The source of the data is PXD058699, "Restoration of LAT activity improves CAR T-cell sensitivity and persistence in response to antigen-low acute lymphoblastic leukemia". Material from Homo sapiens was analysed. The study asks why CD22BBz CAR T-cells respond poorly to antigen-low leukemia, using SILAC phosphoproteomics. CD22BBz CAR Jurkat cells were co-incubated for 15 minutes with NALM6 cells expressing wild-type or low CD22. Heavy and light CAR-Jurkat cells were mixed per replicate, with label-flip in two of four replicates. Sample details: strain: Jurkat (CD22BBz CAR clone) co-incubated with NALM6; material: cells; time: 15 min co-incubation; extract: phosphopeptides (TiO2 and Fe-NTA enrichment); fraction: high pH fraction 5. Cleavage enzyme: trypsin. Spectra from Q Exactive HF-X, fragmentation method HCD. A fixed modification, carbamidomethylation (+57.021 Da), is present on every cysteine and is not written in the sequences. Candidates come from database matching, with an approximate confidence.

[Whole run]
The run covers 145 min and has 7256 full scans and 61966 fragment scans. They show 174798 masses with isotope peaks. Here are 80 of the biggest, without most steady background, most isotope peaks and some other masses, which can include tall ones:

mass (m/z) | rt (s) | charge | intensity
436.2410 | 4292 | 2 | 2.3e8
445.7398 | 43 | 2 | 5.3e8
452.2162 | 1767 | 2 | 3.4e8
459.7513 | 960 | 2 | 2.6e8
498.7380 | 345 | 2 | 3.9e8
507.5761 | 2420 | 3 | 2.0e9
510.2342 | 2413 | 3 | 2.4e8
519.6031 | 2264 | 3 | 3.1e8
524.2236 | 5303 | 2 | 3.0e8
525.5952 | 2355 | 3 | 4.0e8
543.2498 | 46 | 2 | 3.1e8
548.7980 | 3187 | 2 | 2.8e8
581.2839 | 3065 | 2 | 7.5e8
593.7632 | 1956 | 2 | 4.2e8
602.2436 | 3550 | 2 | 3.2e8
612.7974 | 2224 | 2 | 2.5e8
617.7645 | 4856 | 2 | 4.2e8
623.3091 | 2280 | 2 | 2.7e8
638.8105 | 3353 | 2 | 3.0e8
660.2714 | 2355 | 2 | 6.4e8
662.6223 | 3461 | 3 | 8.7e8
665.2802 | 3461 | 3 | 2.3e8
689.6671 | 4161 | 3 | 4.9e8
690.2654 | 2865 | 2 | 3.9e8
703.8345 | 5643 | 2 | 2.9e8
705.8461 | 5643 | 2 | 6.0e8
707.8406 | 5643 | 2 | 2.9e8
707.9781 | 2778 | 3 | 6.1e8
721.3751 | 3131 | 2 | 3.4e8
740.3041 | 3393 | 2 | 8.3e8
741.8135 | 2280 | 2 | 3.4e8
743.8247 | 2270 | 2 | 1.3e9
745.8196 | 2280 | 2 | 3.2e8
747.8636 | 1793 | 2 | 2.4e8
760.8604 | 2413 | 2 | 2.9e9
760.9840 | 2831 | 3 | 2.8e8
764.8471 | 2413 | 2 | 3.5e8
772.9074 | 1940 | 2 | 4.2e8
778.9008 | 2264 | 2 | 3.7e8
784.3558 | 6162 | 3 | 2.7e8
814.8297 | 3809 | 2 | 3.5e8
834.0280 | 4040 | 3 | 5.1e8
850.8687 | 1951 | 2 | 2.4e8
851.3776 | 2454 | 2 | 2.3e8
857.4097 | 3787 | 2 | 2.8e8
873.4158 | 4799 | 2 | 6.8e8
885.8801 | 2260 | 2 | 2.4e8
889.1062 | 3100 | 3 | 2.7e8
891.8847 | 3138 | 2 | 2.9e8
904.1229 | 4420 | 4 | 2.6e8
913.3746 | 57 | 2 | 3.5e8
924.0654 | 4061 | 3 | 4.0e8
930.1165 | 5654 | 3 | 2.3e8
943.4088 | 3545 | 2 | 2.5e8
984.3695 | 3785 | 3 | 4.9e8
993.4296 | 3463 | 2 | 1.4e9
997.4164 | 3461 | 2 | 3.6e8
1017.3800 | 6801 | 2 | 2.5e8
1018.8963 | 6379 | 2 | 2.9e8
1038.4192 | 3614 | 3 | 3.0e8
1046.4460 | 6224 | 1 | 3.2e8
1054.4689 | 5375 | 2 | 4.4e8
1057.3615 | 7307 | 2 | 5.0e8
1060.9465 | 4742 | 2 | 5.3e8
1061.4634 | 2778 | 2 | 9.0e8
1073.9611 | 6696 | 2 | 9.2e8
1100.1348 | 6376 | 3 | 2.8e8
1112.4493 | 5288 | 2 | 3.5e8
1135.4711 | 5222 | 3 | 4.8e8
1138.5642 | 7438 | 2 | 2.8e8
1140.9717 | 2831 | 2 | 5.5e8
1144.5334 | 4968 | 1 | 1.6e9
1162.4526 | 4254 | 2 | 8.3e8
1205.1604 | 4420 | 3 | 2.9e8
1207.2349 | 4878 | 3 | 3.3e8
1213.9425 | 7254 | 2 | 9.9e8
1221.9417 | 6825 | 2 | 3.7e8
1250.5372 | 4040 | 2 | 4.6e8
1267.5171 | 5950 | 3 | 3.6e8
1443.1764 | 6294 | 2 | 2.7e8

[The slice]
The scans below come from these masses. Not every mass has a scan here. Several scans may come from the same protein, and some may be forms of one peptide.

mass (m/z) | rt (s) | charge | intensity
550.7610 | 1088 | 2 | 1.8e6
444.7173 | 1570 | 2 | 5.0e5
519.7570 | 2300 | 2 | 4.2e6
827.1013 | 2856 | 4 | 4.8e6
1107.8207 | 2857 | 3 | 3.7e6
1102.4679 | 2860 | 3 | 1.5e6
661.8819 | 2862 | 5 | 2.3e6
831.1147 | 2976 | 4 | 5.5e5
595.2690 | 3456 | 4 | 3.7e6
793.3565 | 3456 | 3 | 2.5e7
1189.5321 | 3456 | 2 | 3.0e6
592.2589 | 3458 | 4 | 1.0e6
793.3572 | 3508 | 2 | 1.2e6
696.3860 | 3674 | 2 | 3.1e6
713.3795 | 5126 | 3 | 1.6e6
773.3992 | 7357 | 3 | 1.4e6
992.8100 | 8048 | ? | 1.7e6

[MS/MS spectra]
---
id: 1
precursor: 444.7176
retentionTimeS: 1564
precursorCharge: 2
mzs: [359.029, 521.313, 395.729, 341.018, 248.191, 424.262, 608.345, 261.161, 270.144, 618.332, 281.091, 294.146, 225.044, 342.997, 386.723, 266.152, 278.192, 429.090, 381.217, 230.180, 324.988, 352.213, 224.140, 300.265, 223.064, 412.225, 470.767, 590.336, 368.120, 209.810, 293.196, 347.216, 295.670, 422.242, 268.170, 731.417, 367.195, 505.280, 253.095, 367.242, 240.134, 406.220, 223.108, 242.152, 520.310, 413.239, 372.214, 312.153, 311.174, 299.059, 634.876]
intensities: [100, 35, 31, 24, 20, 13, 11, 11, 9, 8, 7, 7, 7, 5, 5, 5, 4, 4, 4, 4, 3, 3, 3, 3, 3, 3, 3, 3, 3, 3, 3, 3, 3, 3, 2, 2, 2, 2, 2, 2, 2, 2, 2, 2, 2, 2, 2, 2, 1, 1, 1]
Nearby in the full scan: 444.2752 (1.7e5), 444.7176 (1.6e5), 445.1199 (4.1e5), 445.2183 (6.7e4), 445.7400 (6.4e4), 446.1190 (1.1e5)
Proposed peptide: S[Phospho]LSPGVSR[Label:13C(6)] (prob. 0.80); SLS[Phospho]PGVSR[Label:13C(6)] (prob. 0.20)
Protein: Apoptotic chromatin condensation inducer in the nucleus (ACIN1, Q9UKV3)
Peak annotations for the leading candidate: [(268.170, "y2"), (367.242, "y3"), (424.262, "y4"), (521.313, "y5"), (261.161, "y5++"), (608.345, "y6"), (281.091, "b2"), (368.120, "b3"), (590.336, "y6-H2O"), (295.670, "y6-H2O++"), (352.213, "y7-H2O++"), (270.144, "b3-H3PO4"), (367.195, "b4-H3PO4"), (253.095, "a2"), (395.729, "precursor-H3PO4++")]

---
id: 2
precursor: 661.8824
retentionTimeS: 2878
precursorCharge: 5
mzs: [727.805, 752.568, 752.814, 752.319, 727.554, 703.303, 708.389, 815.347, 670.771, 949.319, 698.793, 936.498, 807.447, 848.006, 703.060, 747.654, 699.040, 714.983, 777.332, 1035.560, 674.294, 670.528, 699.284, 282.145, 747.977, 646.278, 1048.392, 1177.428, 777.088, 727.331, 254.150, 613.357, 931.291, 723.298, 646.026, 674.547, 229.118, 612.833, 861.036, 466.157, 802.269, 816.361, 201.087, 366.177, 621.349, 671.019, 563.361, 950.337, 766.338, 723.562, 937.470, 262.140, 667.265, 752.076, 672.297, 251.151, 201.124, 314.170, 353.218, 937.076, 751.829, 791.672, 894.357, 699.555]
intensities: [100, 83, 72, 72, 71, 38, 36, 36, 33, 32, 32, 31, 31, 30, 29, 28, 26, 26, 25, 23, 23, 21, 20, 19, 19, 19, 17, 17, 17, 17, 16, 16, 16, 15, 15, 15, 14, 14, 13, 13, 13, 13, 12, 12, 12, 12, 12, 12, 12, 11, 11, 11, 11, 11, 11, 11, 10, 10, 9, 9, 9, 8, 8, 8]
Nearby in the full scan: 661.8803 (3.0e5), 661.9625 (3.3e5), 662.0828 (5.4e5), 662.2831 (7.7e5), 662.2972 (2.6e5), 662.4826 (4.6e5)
Proposed peptide: EAVVDLHADDS[Phospho]RISEDETERNGDDGTHDK (prob. 0.30); EAVVDLHADDSRIS[Phospho]EDETERNGDDGTHDK (prob. 0.20); EAVVDLHADDSRISEDET[Phospho]ERNGDDGTHDK (prob. 0.10); something else (prob. 0.40)
Protein: Apoptotic chromatin condensation inducer in the nucleus (ACIN1, Q9UKV3), if the peptide is right
Peak annotations for the leading candidate: [(262.140, "y2"), (672.297, "y6"), (848.006, "y22+++"), (201.087, "b2"), (894.357, "y16-NH3++"), (282.145, "b3-H2O")]

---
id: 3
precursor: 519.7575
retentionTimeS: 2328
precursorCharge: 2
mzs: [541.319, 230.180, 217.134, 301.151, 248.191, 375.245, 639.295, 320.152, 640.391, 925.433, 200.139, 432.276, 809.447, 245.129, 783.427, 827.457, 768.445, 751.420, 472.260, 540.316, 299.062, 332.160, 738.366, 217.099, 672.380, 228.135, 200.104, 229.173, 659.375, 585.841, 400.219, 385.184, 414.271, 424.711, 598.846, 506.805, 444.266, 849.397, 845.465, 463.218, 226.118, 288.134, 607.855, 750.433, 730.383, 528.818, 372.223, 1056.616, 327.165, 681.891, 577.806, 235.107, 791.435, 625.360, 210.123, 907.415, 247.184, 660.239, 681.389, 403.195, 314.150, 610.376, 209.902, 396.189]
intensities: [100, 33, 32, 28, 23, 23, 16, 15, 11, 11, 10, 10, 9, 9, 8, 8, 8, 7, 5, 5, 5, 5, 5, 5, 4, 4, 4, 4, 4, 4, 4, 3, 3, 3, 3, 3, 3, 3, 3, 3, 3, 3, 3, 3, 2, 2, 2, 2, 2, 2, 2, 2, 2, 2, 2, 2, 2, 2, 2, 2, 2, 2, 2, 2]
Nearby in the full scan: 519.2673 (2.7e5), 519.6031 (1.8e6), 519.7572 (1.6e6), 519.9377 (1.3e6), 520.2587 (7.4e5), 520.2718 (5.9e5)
Proposed peptide: TAQVPS[Phospho]PPR[Label:13C(6)] (prob. 0.99)
Protein: Apoptotic chromatin condensation inducer in the nucleus (ACIN1, Q9UKV3)
Peak annotations: [(375.245, "y3"), (639.295, "y5"), (320.152, "y5++"), (738.366, "y6"), (301.151, "b3"), (400.219, "b4"), (444.266, "y4-H3PO4"), (541.319, "y5-H3PO4"), (640.391, "y6-H3PO4"), (768.445, "y7-H3PO4"), (849.397, "y7-NH3"), (424.711, "y7-H2O++"), (372.223, "a4"), (200.104, "int(AQ)"), (200.139, "int(QV-CO)"), (228.135, "int(QV)")]

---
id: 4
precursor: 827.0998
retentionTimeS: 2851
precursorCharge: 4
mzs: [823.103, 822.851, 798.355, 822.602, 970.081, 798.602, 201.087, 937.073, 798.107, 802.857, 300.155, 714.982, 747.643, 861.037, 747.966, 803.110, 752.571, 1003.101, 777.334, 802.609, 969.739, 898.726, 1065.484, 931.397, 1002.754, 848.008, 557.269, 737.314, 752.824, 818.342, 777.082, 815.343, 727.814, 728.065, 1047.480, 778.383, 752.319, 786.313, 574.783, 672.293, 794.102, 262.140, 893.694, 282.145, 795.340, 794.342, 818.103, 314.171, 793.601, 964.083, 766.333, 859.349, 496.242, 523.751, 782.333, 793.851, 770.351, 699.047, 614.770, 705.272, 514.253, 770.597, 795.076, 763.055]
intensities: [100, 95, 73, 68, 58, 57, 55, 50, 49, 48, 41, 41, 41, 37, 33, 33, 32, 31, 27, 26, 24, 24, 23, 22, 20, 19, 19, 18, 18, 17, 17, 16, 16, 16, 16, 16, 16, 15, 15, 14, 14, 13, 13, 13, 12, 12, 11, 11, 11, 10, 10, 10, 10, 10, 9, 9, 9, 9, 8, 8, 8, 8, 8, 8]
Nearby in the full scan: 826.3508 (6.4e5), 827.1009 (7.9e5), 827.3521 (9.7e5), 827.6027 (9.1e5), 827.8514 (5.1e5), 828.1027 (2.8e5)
Proposed peptide: EAVVDLHADDSRIS[Phospho]EDETERNGDDGTHDK (prob. 0.50); EAVVDLHADDS[Phospho]RISEDETERNGDDGTHDK (prob. 0.40)
Protein: Apoptotic chromatin condensation inducer in the nucleus (ACIN1, Q9UKV3)
Peak annotations for the leading candidate: [(262.140, "y2"), (557.269, "y5"), (672.293, "y6"), (737.314, "y13++"), (859.349, "y15++"), (747.643, "y19+++"), (848.008, "y22+++"), (893.694, "y23+++"), (931.397, "y24+++"), (1002.754, "y26+++"), (752.319, "y26++++"), (777.082, "y27++++"), (201.087, "b2"), (300.155, "b3"), (514.253, "b5"), (1065.484, "b10"), (969.739, "b26+++"), (786.313, "y14-NH3++"), (282.145, "b3-H2O"), (496.242, "b5-H2O"), (1047.480, "b10-H2O"), (802.609, "precursor-H3PO4++++"), (822.602, "precursor-H2O++++"), (822.851, "precursor-NH3++++"), (314.171, "int(VVD)"), (752.571, "y26++++ isotope"), (752.824, "y26++++ 2nd isotope"), (777.334, "y27++++ isotope"), (802.857, "precursor-H3PO4++++ isotope"), (803.110, "precursor-H3PO4++++ 2nd isotope"), (823.103, "precursor-NH3++++ isotope"), (970.081, "b26+++ isotope")]

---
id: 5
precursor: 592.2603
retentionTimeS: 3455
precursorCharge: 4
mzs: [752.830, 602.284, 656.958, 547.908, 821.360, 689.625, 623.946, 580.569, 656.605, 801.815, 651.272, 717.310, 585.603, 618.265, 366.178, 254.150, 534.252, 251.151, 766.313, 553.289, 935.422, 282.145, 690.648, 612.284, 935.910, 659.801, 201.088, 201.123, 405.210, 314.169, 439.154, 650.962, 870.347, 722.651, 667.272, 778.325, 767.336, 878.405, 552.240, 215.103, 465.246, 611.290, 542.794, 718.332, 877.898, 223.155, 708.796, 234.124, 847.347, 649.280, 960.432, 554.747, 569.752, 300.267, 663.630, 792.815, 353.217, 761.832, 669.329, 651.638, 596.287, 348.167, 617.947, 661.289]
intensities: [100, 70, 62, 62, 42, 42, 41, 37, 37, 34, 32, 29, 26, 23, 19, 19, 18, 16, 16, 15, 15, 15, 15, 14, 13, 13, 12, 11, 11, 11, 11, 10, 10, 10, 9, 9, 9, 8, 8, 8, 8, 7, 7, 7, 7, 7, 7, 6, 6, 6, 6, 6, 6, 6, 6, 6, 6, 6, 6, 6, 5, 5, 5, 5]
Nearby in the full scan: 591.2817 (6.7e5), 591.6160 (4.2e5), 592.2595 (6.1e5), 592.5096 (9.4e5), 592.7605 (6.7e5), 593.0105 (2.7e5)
Proposed peptide: EAVVDLHADDSRIS[Phospho]EDETER (prob. 0.80); EAVVDLHADDS[Phospho]RISEDETER (prob. 0.15)
Protein: Apoptotic chromatin condensation inducer in the nucleus (ACIN1, Q9UKV3)
Peak annotations for the leading candidate: [(405.210, "y3"), (534.252, "y4"), (649.280, "y5"), (778.325, "y6"), (651.272, "y10++"), (801.815, "y13++"), (870.347, "y14++"), (580.569, "y14+++"), (618.265, "y15+++"), (656.605, "y16+++"), (689.625, "y17+++"), (722.651, "y18+++"), (201.088, "b2"), (847.347, "y7-H3PO4"), (960.432, "y8-H3PO4"), (602.284, "y10-H3PO4++"), (659.801, "y11-H3PO4++"), (717.310, "y12-H3PO4++"), (752.830, "y13-H3PO4++"), (792.815, "y13-H2O++"), (821.360, "y14-H3PO4++"), (877.898, "y15-H3PO4++"), (935.422, "y16-H3PO4++"), (282.145, "b3-H2O"), (215.103, "int(VD)"), (223.155, "int(LH-CO)"), (251.151, "int(LH)"), (314.169, "int(VVD)"), (366.178, "int(DLH)"), (465.246, "int(VDLH)"), (878.405, "y15-H3PO4++ isotope")]

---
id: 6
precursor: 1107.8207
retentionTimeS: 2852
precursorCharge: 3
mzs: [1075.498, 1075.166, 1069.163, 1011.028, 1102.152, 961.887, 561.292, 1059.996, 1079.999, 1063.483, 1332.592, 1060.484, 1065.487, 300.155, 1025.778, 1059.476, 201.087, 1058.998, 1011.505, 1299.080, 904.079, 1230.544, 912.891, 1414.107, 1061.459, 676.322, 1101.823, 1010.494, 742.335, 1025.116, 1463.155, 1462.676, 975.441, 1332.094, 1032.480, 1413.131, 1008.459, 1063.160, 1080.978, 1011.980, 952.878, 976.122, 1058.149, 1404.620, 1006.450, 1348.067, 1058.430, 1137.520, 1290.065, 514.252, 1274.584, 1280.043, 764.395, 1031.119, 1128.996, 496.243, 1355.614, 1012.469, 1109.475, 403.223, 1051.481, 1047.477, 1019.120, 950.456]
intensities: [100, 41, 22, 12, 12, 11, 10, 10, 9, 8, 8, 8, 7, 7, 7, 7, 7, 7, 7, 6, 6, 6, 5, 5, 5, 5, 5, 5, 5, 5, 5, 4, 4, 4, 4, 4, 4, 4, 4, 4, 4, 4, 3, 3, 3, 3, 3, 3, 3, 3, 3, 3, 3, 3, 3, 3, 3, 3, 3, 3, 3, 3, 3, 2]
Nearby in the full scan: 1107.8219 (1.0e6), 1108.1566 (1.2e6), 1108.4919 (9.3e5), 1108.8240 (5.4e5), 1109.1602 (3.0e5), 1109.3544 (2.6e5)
Proposed peptide: EAVVDLHADDS[Phospho]R[Label:13C(6)]ISEDETER[Label:13C(6)]NGDDGTHDK[Label:2H(4)] (prob. 0.45); EAVVDLHADDSR[Label:13C(6)]IS[Phospho]EDETER[Label:13C(6)]NGDDGTHDK[Label:2H(4)] (prob. 0.40); something else (prob. 0.15)
Protein: Apoptotic chromatin condensation inducer in the nucleus (ACIN1, Q9UKV3)
Peak annotations for the leading candidate: [(403.223, "y3"), (561.292, "y5"), (676.322, "y6"), (742.335, "y13++"), (1128.996, "y19++"), (1348.067, "y23++"), (1404.620, "y24++"), (201.087, "b2"), (300.155, "b3"), (514.252, "b5"), (764.395, "b7"), (950.456, "b9"), (1065.487, "b10"), (1079.999, "y19-H3PO4++"), (1137.520, "y20-H3PO4++"), (1230.544, "y22-H3PO4++"), (1299.080, "y23-H3PO4++"), (1355.614, "y24-H3PO4++"), (1413.131, "y25-H3PO4++"), (1462.676, "y26-H3PO4++"), (496.243, "b5-H2O"), (1047.477, "b10-H2O"), (1274.584, "b23-H3PO4++"), (1332.094, "b24-H3PO4++"), (1075.166, "precursor-H3PO4+++"), (1101.823, "precursor-H2O+++"), (1102.152, "precursor-NH3+++"), (1075.498, "precursor-H3PO4+++ isotope"), (1332.592, "b24-H3PO4++ isotope")]

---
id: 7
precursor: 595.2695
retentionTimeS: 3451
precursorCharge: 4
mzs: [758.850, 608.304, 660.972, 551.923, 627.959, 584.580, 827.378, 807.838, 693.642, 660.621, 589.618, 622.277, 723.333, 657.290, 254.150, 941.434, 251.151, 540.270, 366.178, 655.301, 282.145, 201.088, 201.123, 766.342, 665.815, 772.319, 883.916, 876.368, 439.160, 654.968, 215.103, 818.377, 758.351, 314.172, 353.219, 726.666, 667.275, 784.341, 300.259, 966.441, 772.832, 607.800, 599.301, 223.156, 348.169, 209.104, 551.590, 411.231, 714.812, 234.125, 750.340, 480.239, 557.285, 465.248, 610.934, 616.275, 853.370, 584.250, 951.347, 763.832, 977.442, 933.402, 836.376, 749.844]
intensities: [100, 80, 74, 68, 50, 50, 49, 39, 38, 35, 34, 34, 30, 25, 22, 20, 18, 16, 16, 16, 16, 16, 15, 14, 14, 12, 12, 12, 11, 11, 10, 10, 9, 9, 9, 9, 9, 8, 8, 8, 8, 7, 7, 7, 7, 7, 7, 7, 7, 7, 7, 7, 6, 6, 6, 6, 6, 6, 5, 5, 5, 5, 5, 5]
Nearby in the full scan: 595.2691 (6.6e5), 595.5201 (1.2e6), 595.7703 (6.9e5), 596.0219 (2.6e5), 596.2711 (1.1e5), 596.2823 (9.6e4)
Proposed peptide: EAVVDLHADDSR[Label:13C(6)]IS[Phospho]EDETER[Label:13C(6)] (prob. 0.90); EAVVDLHADDS[Phospho]R[Label:13C(6)]ISEDETER[Label:13C(6)] (prob. 0.05)
Protein: Apoptotic chromatin condensation inducer in the nucleus (ACIN1, Q9UKV3)
Peak annotations for the leading candidate: [(411.231, "y3"), (540.270, "y4"), (655.301, "y5"), (784.341, "y6"), (951.347, "y7"), (657.290, "y10++"), (714.812, "y11++"), (772.319, "y12++"), (807.838, "y13++"), (876.368, "y14++"), (584.580, "y14+++"), (622.277, "y15+++"), (660.621, "y16+++"), (693.642, "y17+++"), (726.666, "y18+++"), (750.340, "y19+++"), (201.088, "b2"), (766.342, "y6-H2O"), (853.370, "y7-H3PO4"), (966.441, "y8-H3PO4"), (608.304, "y10-H3PO4++"), (665.815, "y11-H3PO4++"), (723.333, "y12-H3PO4++"), (758.850, "y13-H3PO4++"), (827.378, "y14-H3PO4++"), (883.916, "y15-H3PO4++"), (941.434, "y16-H3PO4++"), (282.145, "b3-H2O"), (209.104, "int(HA)"), (215.103, "int(VD)"), (223.156, "int(LH-CO)"), (251.151, "int(LH)"), (314.172, "int(VVD)"), (366.178, "int(DLH)"), (439.160, "int(HADD)"), (465.248, "int(VDLH)")]

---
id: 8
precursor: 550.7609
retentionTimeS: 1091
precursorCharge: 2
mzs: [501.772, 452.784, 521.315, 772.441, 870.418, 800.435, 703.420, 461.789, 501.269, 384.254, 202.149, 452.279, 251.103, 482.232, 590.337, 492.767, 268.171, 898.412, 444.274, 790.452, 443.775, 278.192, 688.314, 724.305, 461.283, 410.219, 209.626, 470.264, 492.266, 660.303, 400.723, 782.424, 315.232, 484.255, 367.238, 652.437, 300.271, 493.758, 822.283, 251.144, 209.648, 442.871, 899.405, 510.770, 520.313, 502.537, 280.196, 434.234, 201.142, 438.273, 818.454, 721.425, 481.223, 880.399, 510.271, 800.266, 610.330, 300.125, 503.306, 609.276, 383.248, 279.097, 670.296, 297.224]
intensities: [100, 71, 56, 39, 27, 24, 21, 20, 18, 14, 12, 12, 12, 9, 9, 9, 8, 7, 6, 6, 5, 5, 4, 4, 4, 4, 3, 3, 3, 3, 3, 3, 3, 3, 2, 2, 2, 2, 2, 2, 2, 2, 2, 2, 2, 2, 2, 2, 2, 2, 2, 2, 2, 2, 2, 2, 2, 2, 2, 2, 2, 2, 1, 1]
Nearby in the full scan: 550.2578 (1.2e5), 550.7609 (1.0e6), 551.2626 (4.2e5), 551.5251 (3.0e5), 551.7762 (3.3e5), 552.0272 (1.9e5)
Proposed peptide: K[Label:2H(4)]S[Phospho]LS[Phospho]PGVSR[Label:13C(6)] (prob. 0.99)
Protein: Apoptotic chromatin condensation inducer in the nucleus (ACIN1, Q9UKV3)
Peak annotations: [(268.171, "y2"), (367.238, "y3"), (521.315, "y5"), (688.314, "y6"), (300.125, "b2"), (251.144, "y2-NH3"), (503.306, "y5-H2O"), (590.337, "y6-H3PO4"), (670.296, "y6-H2O"), (703.420, "y7-H3PO4"), (870.418, "y8-H3PO4"), (202.149, "b2-H3PO4"), (315.232, "b3-H3PO4"), (482.232, "b4-H3PO4"), (501.772, "precursor-H3PO4++")]

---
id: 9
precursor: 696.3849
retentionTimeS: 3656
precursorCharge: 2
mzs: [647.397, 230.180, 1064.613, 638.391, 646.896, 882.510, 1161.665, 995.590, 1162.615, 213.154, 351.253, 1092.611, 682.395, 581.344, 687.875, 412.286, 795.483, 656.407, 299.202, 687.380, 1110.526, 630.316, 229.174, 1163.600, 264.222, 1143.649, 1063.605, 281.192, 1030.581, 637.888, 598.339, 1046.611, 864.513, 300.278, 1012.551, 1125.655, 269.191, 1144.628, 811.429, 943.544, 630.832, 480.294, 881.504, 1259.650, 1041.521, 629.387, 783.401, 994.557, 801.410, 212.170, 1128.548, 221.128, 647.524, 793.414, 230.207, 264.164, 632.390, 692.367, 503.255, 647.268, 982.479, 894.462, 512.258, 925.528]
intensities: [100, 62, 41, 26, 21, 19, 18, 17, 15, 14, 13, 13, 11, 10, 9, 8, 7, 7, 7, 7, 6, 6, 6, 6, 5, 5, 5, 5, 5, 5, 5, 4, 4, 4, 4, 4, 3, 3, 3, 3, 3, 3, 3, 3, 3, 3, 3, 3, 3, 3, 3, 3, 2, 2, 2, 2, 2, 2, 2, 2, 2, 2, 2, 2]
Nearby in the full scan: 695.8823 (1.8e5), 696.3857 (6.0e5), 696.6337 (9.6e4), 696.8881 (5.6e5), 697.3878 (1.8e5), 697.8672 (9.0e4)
Proposed peptide: K[Label:2H(4)]PS[Phospho]ISITTESLK[Label:2H(4)] (prob. 0.99)
Protein: Apoptotic chromatin condensation inducer in the nucleus (ACIN1, Q9UKV3)
Peak annotations: [(264.222, "y2"), (351.253, "y3"), (480.294, "y4"), (581.344, "y5"), (682.395, "y6"), (795.483, "y7"), (882.510, "y8"), (995.590, "y9"), (1259.650, "y11"), (630.316, "y11++"), (230.180, "b2"), (811.429, "b7"), (1041.521, "b9"), (1128.548, "b10"), (864.513, "y8-H2O"), (1064.613, "y10-H3PO4"), (1161.665, "y11-H3PO4"), (212.170, "b2-H2O"), (213.154, "b2-NH3"), (299.202, "b3-H3PO4"), (412.286, "b4-H3PO4"), (692.367, "b6-H2O"), (793.414, "b7-H2O"), (894.462, "b8-H2O"), (943.544, "b9-H3PO4"), (512.258, "b9-H2O++"), (1030.581, "b10-H3PO4"), (1110.526, "b10-H2O"), (1143.649, "b11-H3PO4"), (647.397, "precursor-H3PO4++"), (687.380, "precursor-H2O++"), (687.875, "precursor-NH3++")]

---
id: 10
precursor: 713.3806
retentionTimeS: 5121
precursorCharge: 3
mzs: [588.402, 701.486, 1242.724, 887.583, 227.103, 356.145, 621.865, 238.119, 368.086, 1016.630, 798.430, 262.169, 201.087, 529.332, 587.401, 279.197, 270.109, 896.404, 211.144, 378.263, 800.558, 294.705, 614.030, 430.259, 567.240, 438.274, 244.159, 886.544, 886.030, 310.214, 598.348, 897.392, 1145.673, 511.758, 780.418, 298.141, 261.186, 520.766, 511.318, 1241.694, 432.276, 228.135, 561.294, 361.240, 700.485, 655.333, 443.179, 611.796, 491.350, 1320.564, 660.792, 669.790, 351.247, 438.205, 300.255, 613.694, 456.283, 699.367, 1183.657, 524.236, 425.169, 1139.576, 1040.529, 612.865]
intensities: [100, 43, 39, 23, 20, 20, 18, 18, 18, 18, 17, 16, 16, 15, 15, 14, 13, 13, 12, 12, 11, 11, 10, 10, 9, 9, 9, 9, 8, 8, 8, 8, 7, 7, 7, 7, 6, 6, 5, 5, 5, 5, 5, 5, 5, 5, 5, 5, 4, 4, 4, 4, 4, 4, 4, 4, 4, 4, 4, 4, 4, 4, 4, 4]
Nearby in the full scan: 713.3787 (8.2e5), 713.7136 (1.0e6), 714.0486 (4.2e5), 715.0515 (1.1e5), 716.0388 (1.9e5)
Proposed peptide: AES[Phospho]PAEK[Label:2H(4)]VPEESVLPLVQK[Label:2H(4)] (prob. 0.99)
Protein: Apoptotic chromatin condensation inducer in the nucleus (ACIN1, Q9UKV3)
Peak annotations: [(279.197, "y2"), (378.263, "y3"), (491.350, "y4"), (588.402, "y5"), (294.705, "y5++"), (701.486, "y6"), (351.247, "y6++"), (800.558, "y7"), (887.583, "y8"), (1016.630, "y9"), (1145.673, "y10"), (1242.724, "y11"), (621.865, "y11++"), (886.030, "y16++"), (201.087, "b2"), (368.086, "b3"), (896.404, "b8"), (669.790, "b12++"), (261.186, "y2-H2O"), (262.169, "y2-NH3"), (361.240, "y3-NH3"), (612.865, "y11-H2O++"), (270.109, "b3-H3PO4"), (567.240, "b6-H3PO4"), (699.367, "b7-H3PO4"), (798.430, "b8-H3PO4"), (1320.564, "b12-H2O"), (660.792, "b12-H2O++"), (211.144, "int(LP)"), (227.103, "int(PE)"), (228.135, "int(VQ)"), (298.141, "int(PAE)"), (310.214, "int(VLP)"), (356.145, "int(PEE)"), (430.259, "int(PAEK[Label:2H(4)])"), (432.276, "int(AEK[Label:2H(4)]V)"), (438.274, "int(PLVQ)"), (443.179, "int(PEES)"), (529.332, "int(PAEK[Label:2H(4)]V)"), (655.333, "int(PEESVL)")]

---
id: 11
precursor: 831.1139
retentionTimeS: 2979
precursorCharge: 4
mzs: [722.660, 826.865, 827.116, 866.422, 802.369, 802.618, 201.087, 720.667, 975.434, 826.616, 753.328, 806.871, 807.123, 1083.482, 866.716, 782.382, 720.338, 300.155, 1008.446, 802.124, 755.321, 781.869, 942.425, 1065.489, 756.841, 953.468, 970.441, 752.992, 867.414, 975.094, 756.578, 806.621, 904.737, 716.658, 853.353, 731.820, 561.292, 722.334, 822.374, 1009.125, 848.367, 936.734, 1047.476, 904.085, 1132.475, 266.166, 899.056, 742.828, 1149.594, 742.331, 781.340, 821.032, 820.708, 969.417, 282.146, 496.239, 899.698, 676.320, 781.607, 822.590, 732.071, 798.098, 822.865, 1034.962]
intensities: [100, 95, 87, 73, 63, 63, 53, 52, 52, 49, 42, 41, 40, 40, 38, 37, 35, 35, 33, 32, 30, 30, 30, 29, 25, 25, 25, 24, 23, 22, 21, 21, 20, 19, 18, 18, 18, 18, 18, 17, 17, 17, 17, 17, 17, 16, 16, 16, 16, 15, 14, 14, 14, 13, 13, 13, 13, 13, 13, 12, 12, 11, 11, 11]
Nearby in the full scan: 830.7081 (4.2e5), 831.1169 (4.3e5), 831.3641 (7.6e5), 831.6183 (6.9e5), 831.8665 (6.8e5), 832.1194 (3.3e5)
Compared with scan 7, this peptide measures about 943.38 Da heavier. Recurring here: that scan's b2. Moved by the same mass, divided by the ion's charge: scan 7's y14+++ to 899.056 (y23+++ here), y15+++ to 936.734 (y24+++ here), y16+++ to 975.094 (y25+++ here).
Proposed peptide: EAVVDLHADDSR[Label:13C(6)]IS[Phospho]EDETER[Label:13C(6)]NGDDGTHDK[Label:2H(4)] (prob. 0.50); EAVVDLHADDS[Phospho]R[Label:13C(6)]ISEDETER[Label:13C(6)]NGDDGTHDK[Label:2H(4)] (prob. 0.35); something else (prob. 0.15)
Protein: Apoptotic chromatin condensation inducer in the nucleus (ACIN1, Q9UKV3)
Peak annotations for the leading candidate: [(266.166, "y2"), (561.292, "y5"), (676.320, "y6"), (848.367, "y8"), (742.331, "y13++"), (752.992, "y19+++"), (853.353, "y22+++"), (899.056, "y23+++"), (936.734, "y24+++"), (975.094, "y25+++"), (201.087, "b2"), (300.155, "b3"), (1065.489, "b10"), (1034.962, "b18++"), (282.146, "b3-H2O"), (496.239, "b5-H2O"), (1047.476, "b10-H2O"), (975.434, "b17-H2O++"), (806.621, "precursor-H3PO4++++"), (826.616, "precursor-H2O++++"), (826.865, "precursor-NH3++++"), (742.828, "y13++ isotope"), (753.328, "y19+++ isotope"), (806.871, "precursor-H3PO4++++ isotope"), (807.123, "precursor-H3PO4++++ 2nd isotope"), (827.116, "precursor-NH3++++ isotope")]

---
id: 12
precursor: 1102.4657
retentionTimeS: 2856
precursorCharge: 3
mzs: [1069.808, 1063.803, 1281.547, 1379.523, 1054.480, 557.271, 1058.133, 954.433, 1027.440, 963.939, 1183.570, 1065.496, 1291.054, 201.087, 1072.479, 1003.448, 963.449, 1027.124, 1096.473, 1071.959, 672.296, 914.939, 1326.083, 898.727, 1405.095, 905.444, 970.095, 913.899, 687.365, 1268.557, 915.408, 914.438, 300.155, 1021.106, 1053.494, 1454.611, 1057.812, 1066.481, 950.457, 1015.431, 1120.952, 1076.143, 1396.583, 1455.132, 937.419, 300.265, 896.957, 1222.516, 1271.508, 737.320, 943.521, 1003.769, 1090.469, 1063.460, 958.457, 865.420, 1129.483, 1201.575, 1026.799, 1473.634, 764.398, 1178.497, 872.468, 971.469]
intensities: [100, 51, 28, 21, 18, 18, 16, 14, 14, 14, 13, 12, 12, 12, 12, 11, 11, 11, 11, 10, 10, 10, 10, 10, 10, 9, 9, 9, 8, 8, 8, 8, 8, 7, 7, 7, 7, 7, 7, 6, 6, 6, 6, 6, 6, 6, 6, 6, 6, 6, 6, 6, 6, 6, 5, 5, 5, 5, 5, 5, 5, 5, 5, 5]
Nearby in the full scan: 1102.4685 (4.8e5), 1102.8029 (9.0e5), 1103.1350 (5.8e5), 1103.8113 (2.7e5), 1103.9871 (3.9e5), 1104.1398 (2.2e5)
Proposed peptide: EAVVDLHADDS[Phospho]RISEDETERNGDDGTHDK (prob. 0.45); EAVVDLHADDSRIS[Phospho]EDETERNGDDGTHDK (prob. 0.40)
Protein: Apoptotic chromatin condensation inducer in the nucleus (ACIN1, Q9UKV3)
Peak annotations for the leading candidate: [(557.271, "y5"), (672.296, "y6"), (1473.634, "y13"), (737.320, "y13++"), (1120.952, "y19++"), (1178.497, "y20++"), (1271.508, "y22++"), (1396.583, "y24++"), (201.087, "b2"), (300.155, "b3"), (764.398, "b7"), (950.457, "b9"), (1065.496, "b10"), (1096.473, "b19++"), (1071.959, "y19-H3PO4++"), (1129.483, "y20-H3PO4++"), (1291.054, "y23-H3PO4++"), (1454.611, "y26-H3PO4++"), (1222.516, "b21-H2O++"), (1268.557, "b23-H3PO4++"), (1326.083, "b24-H3PO4++"), (1405.095, "b26-H3PO4++"), (1069.808, "precursor-H3PO4+++")]

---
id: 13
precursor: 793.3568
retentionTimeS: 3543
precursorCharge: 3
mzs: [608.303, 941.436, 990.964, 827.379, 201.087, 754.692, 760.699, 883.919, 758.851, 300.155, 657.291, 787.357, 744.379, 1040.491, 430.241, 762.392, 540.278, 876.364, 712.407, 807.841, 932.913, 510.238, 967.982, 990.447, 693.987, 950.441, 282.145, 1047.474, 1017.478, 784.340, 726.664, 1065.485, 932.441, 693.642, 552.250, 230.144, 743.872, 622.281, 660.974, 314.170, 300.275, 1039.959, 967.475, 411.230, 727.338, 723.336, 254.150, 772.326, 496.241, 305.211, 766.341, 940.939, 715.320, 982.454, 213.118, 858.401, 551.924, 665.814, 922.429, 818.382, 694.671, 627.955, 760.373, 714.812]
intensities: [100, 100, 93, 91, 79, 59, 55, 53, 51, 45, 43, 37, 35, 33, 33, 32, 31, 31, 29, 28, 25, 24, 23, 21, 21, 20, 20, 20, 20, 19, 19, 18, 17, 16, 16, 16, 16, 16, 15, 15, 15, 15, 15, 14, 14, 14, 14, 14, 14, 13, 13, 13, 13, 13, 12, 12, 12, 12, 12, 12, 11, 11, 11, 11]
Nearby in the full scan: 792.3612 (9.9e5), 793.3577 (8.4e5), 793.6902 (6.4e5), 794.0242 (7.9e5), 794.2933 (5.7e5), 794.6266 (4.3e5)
The same neutral mass as scan 7, in a different charge state, but 2 min later. Shared peaks include scan 7's y6, y10++, y11++, y12++, y13++, y14++, y17+++ and y18+++.
Proposed peptide: EAVVDLHADDSR[Label:13C(6)]IS[Phospho]EDETER[Label:13C(6)] (prob. 0.65); EAVVDLHADDS[Phospho]R[Label:13C(6)]ISEDETER[Label:13C(6)] (prob. 0.35)
Protein: Apoptotic chromatin condensation inducer in the nucleus (ACIN1, Q9UKV3)
Peak annotations for the leading candidate: [(411.230, "y3"), (540.278, "y4"), (784.340, "y6"), (657.291, "y10++"), (714.812, "y11++"), (772.326, "y12++"), (807.841, "y13++"), (876.364, "y14++"), (932.913, "y15++"), (1039.959, "y17++"), (693.642, "y17+++"), (726.664, "y18+++"), (201.087, "b2"), (300.155, "b3"), (950.441, "b9"), (1065.485, "b10"), (766.341, "y6-H2O"), (608.303, "y10-H3PO4++"), (665.814, "y11-H3PO4++"), (723.336, "y12-H3PO4++"), (758.851, "y13-H3PO4++"), (827.379, "y14-H3PO4++"), (883.919, "y15-H3PO4++"), (941.436, "y16-H3PO4++"), (990.964, "y17-H3PO4++"), (1040.491, "y18-H3PO4++"), (282.145, "b3-H2O"), (496.241, "b5-H2O"), (932.441, "b9-H2O"), (1047.474, "b10-H2O"), (760.699, "precursor-H3PO4+++"), (787.357, "precursor-H2O+++"), (314.170, "int(VVD)"), (715.320, "y11++ isotope")]

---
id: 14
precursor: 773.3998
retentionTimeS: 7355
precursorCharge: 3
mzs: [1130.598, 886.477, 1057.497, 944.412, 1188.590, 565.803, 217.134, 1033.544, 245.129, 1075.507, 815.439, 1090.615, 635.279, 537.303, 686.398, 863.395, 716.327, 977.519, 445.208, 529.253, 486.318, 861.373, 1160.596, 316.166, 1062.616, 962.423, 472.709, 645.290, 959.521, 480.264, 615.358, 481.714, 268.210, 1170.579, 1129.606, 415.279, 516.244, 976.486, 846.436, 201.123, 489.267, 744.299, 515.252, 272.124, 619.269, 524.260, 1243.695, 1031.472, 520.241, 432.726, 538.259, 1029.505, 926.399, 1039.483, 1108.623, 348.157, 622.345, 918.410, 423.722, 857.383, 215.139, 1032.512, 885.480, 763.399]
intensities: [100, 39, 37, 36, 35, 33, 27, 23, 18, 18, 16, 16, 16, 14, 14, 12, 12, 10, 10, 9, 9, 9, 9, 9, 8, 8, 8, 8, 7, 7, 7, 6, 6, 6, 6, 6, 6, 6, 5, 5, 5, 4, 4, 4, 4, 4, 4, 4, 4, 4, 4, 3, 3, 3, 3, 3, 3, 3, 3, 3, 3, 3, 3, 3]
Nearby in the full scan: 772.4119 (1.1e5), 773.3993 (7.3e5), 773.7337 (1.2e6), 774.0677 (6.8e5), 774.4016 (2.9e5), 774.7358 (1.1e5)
Proposed peptide: no peptide assigned

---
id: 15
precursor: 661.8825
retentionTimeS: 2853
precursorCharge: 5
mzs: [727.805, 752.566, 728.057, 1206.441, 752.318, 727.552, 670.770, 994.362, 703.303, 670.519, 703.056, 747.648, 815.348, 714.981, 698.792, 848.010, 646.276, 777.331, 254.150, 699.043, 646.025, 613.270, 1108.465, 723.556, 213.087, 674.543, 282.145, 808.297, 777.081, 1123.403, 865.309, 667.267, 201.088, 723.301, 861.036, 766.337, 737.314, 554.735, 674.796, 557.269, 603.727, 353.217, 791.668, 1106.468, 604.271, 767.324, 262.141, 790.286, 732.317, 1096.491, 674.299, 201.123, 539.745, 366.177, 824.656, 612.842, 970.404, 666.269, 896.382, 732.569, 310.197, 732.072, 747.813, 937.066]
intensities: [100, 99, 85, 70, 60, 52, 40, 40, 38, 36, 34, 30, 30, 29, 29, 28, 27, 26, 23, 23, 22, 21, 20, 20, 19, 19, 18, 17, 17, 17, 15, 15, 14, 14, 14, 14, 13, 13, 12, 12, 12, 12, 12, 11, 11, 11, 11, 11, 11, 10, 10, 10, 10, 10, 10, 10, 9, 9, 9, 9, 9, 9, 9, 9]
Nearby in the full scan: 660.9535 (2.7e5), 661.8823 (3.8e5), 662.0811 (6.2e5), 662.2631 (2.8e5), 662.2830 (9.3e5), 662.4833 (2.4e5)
Proposed peptide: EAVVDLHADDS[Phospho]RISEDETERNGDDGTHDK (prob. 0.35); EAVVDLHADDSRIS[Phospho]EDETERNGDDGTHDK (prob. 0.25); something else (prob. 0.40)
Protein: Apoptotic chromatin condensation inducer in the nucleus (ACIN1, Q9UKV3), if the peptide is right
Peak annotations for the leading candidate: [(262.141, "y2"), (557.269, "y5"), (737.314, "y13++"), (747.648, "y19+++"), (848.010, "y22+++"), (201.088, "b2"), (1096.491, "y10-H2O"), (613.270, "y11-H2O++"), (282.145, "b3-H2O")]

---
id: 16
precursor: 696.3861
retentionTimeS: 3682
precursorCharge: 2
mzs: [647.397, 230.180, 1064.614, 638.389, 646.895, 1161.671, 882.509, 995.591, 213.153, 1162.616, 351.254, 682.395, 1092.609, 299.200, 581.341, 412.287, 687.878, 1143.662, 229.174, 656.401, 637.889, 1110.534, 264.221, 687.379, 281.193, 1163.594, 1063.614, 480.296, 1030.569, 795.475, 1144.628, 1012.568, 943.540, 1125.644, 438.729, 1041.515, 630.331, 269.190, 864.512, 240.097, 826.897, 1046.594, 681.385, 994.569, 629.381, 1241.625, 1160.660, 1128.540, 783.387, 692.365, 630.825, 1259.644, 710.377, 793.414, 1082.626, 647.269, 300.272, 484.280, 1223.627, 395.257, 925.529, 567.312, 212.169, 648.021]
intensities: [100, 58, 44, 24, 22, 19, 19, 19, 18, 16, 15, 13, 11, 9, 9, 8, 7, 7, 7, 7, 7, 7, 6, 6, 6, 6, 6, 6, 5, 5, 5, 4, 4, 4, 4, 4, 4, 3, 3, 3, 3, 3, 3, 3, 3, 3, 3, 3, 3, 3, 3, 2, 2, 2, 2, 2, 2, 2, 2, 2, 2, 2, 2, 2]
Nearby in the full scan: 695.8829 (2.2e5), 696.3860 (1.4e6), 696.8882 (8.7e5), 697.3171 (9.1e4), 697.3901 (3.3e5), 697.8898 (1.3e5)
The same precursor as scan 9 and at about the same time. The peaks in common include that scan's y4, y5, y6, y7, y8, y9, y11 and y11++.
Proposed peptide: K[Label:2H(4)]PS[Phospho]ISITTESLK[Label:2H(4)] (prob. 0.99)
Protein: Apoptotic chromatin condensation inducer in the nucleus (ACIN1, Q9UKV3)
Peak annotations: [(264.221, "y2"), (351.254, "y3"), (480.296, "y4"), (581.341, "y5"), (682.395, "y6"), (795.475, "y7"), (882.509, "y8"), (995.591, "y9"), (1259.644, "y11"), (630.331, "y11++"), (230.180, "b2"), (710.377, "b6"), (1041.515, "b9"), (1128.540, "b10"), (1241.625, "b11"), (1064.614, "y10-H3PO4"), (1161.671, "y11-H3PO4"), (212.169, "b2-H2O"), (213.153, "b2-NH3"), (299.200, "b3-H3PO4"), (412.287, "b4-H3PO4"), (692.365, "b6-H2O"), (793.414, "b7-H2O"), (943.540, "b9-H3PO4"), (1030.569, "b10-H3PO4"), (1110.534, "b10-H2O"), (1143.662, "b11-H3PO4"), (1223.627, "b11-H2O"), (647.397, "precursor-H3PO4++"), (687.379, "precursor-H2O++"), (687.878, "precursor-NH3++")]

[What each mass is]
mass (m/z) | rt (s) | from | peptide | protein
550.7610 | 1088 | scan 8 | K[Label:2H(4)]S[Phospho]LS[Phospho]PGVSR[Label:13C(6)] | ACIN1
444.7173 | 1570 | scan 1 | S[Phospho]LSPGVSR[Label:13C(6)] (site uncertain) | ACIN1
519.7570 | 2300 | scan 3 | TAQVPS[Phospho]PPR[Label:13C(6)] | ACIN1
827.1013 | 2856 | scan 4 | EAVVDLHADDSRIS[Phospho]EDETERNGDDGTHDK (site uncertain) | ACIN1
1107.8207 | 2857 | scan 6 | EAVVDLHADDS[Phospho]R[Label:13C(6)]ISEDETER[Label:13C(6)]NGDDGTHDK[Label:2H(4)] (site uncertain) | ACIN1
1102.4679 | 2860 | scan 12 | EAVVDLHADDS[Phospho]RISEDETERNGDDGTHDK (site uncertain) | ACIN1
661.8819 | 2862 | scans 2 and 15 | EAVVDLHADDS[Phospho]RISEDETERNGDDGTHDK (only a guess) | ACIN1, if the peptide is right
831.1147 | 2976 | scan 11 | EAVVDLHADDSR[Label:13C(6)]IS[Phospho]EDETER[Label:13C(6)]NGDDGTHDK[Label:2H(4)] (site uncertain) | ACIN1
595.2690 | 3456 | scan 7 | EAVVDLHADDSR[Label:13C(6)]IS[Phospho]EDETER[Label:13C(6)] (site uncertain) | ACIN1
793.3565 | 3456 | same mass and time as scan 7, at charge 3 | EAVVDLHADDSR[Label:13C(6)]IS[Phospho]EDETER[Label:13C(6)] (site uncertain) | ACIN1
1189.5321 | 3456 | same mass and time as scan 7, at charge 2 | EAVVDLHADDSR[Label:13C(6)]IS[Phospho]EDETER[Label:13C(6)] (site uncertain) | ACIN1
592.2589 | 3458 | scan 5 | EAVVDLHADDSRIS[Phospho]EDETER (site uncertain) | ACIN1
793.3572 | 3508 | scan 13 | EAVVDLHADDSR[Label:13C(6)]IS[Phospho]EDETER[Label:13C(6)] (site uncertain) | ACIN1
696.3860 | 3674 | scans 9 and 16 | K[Label:2H(4)]PS[Phospho]ISITTESLK[Label:2H(4)] | ACIN1
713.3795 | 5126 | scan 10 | AES[Phospho]PAEK[Label:2H(4)]VPEESVLPLVQK[Label:2H(4)] | ACIN1
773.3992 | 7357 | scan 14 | unknown | -
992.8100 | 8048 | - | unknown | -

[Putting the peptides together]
- Scans 1, 3, 4, 5, 6, 7, 8, 9, 10, 11, 12, 13 and 16: 7 peptides of Apoptotic chromatin condensation inducer in the nucleus (ACIN1, Q9UKV3). These scans cover residues 488-506, 654-662, 861-872, 885-913 and 999-1007 of its 1341 residues. Scans 2 and 15 may belong here too.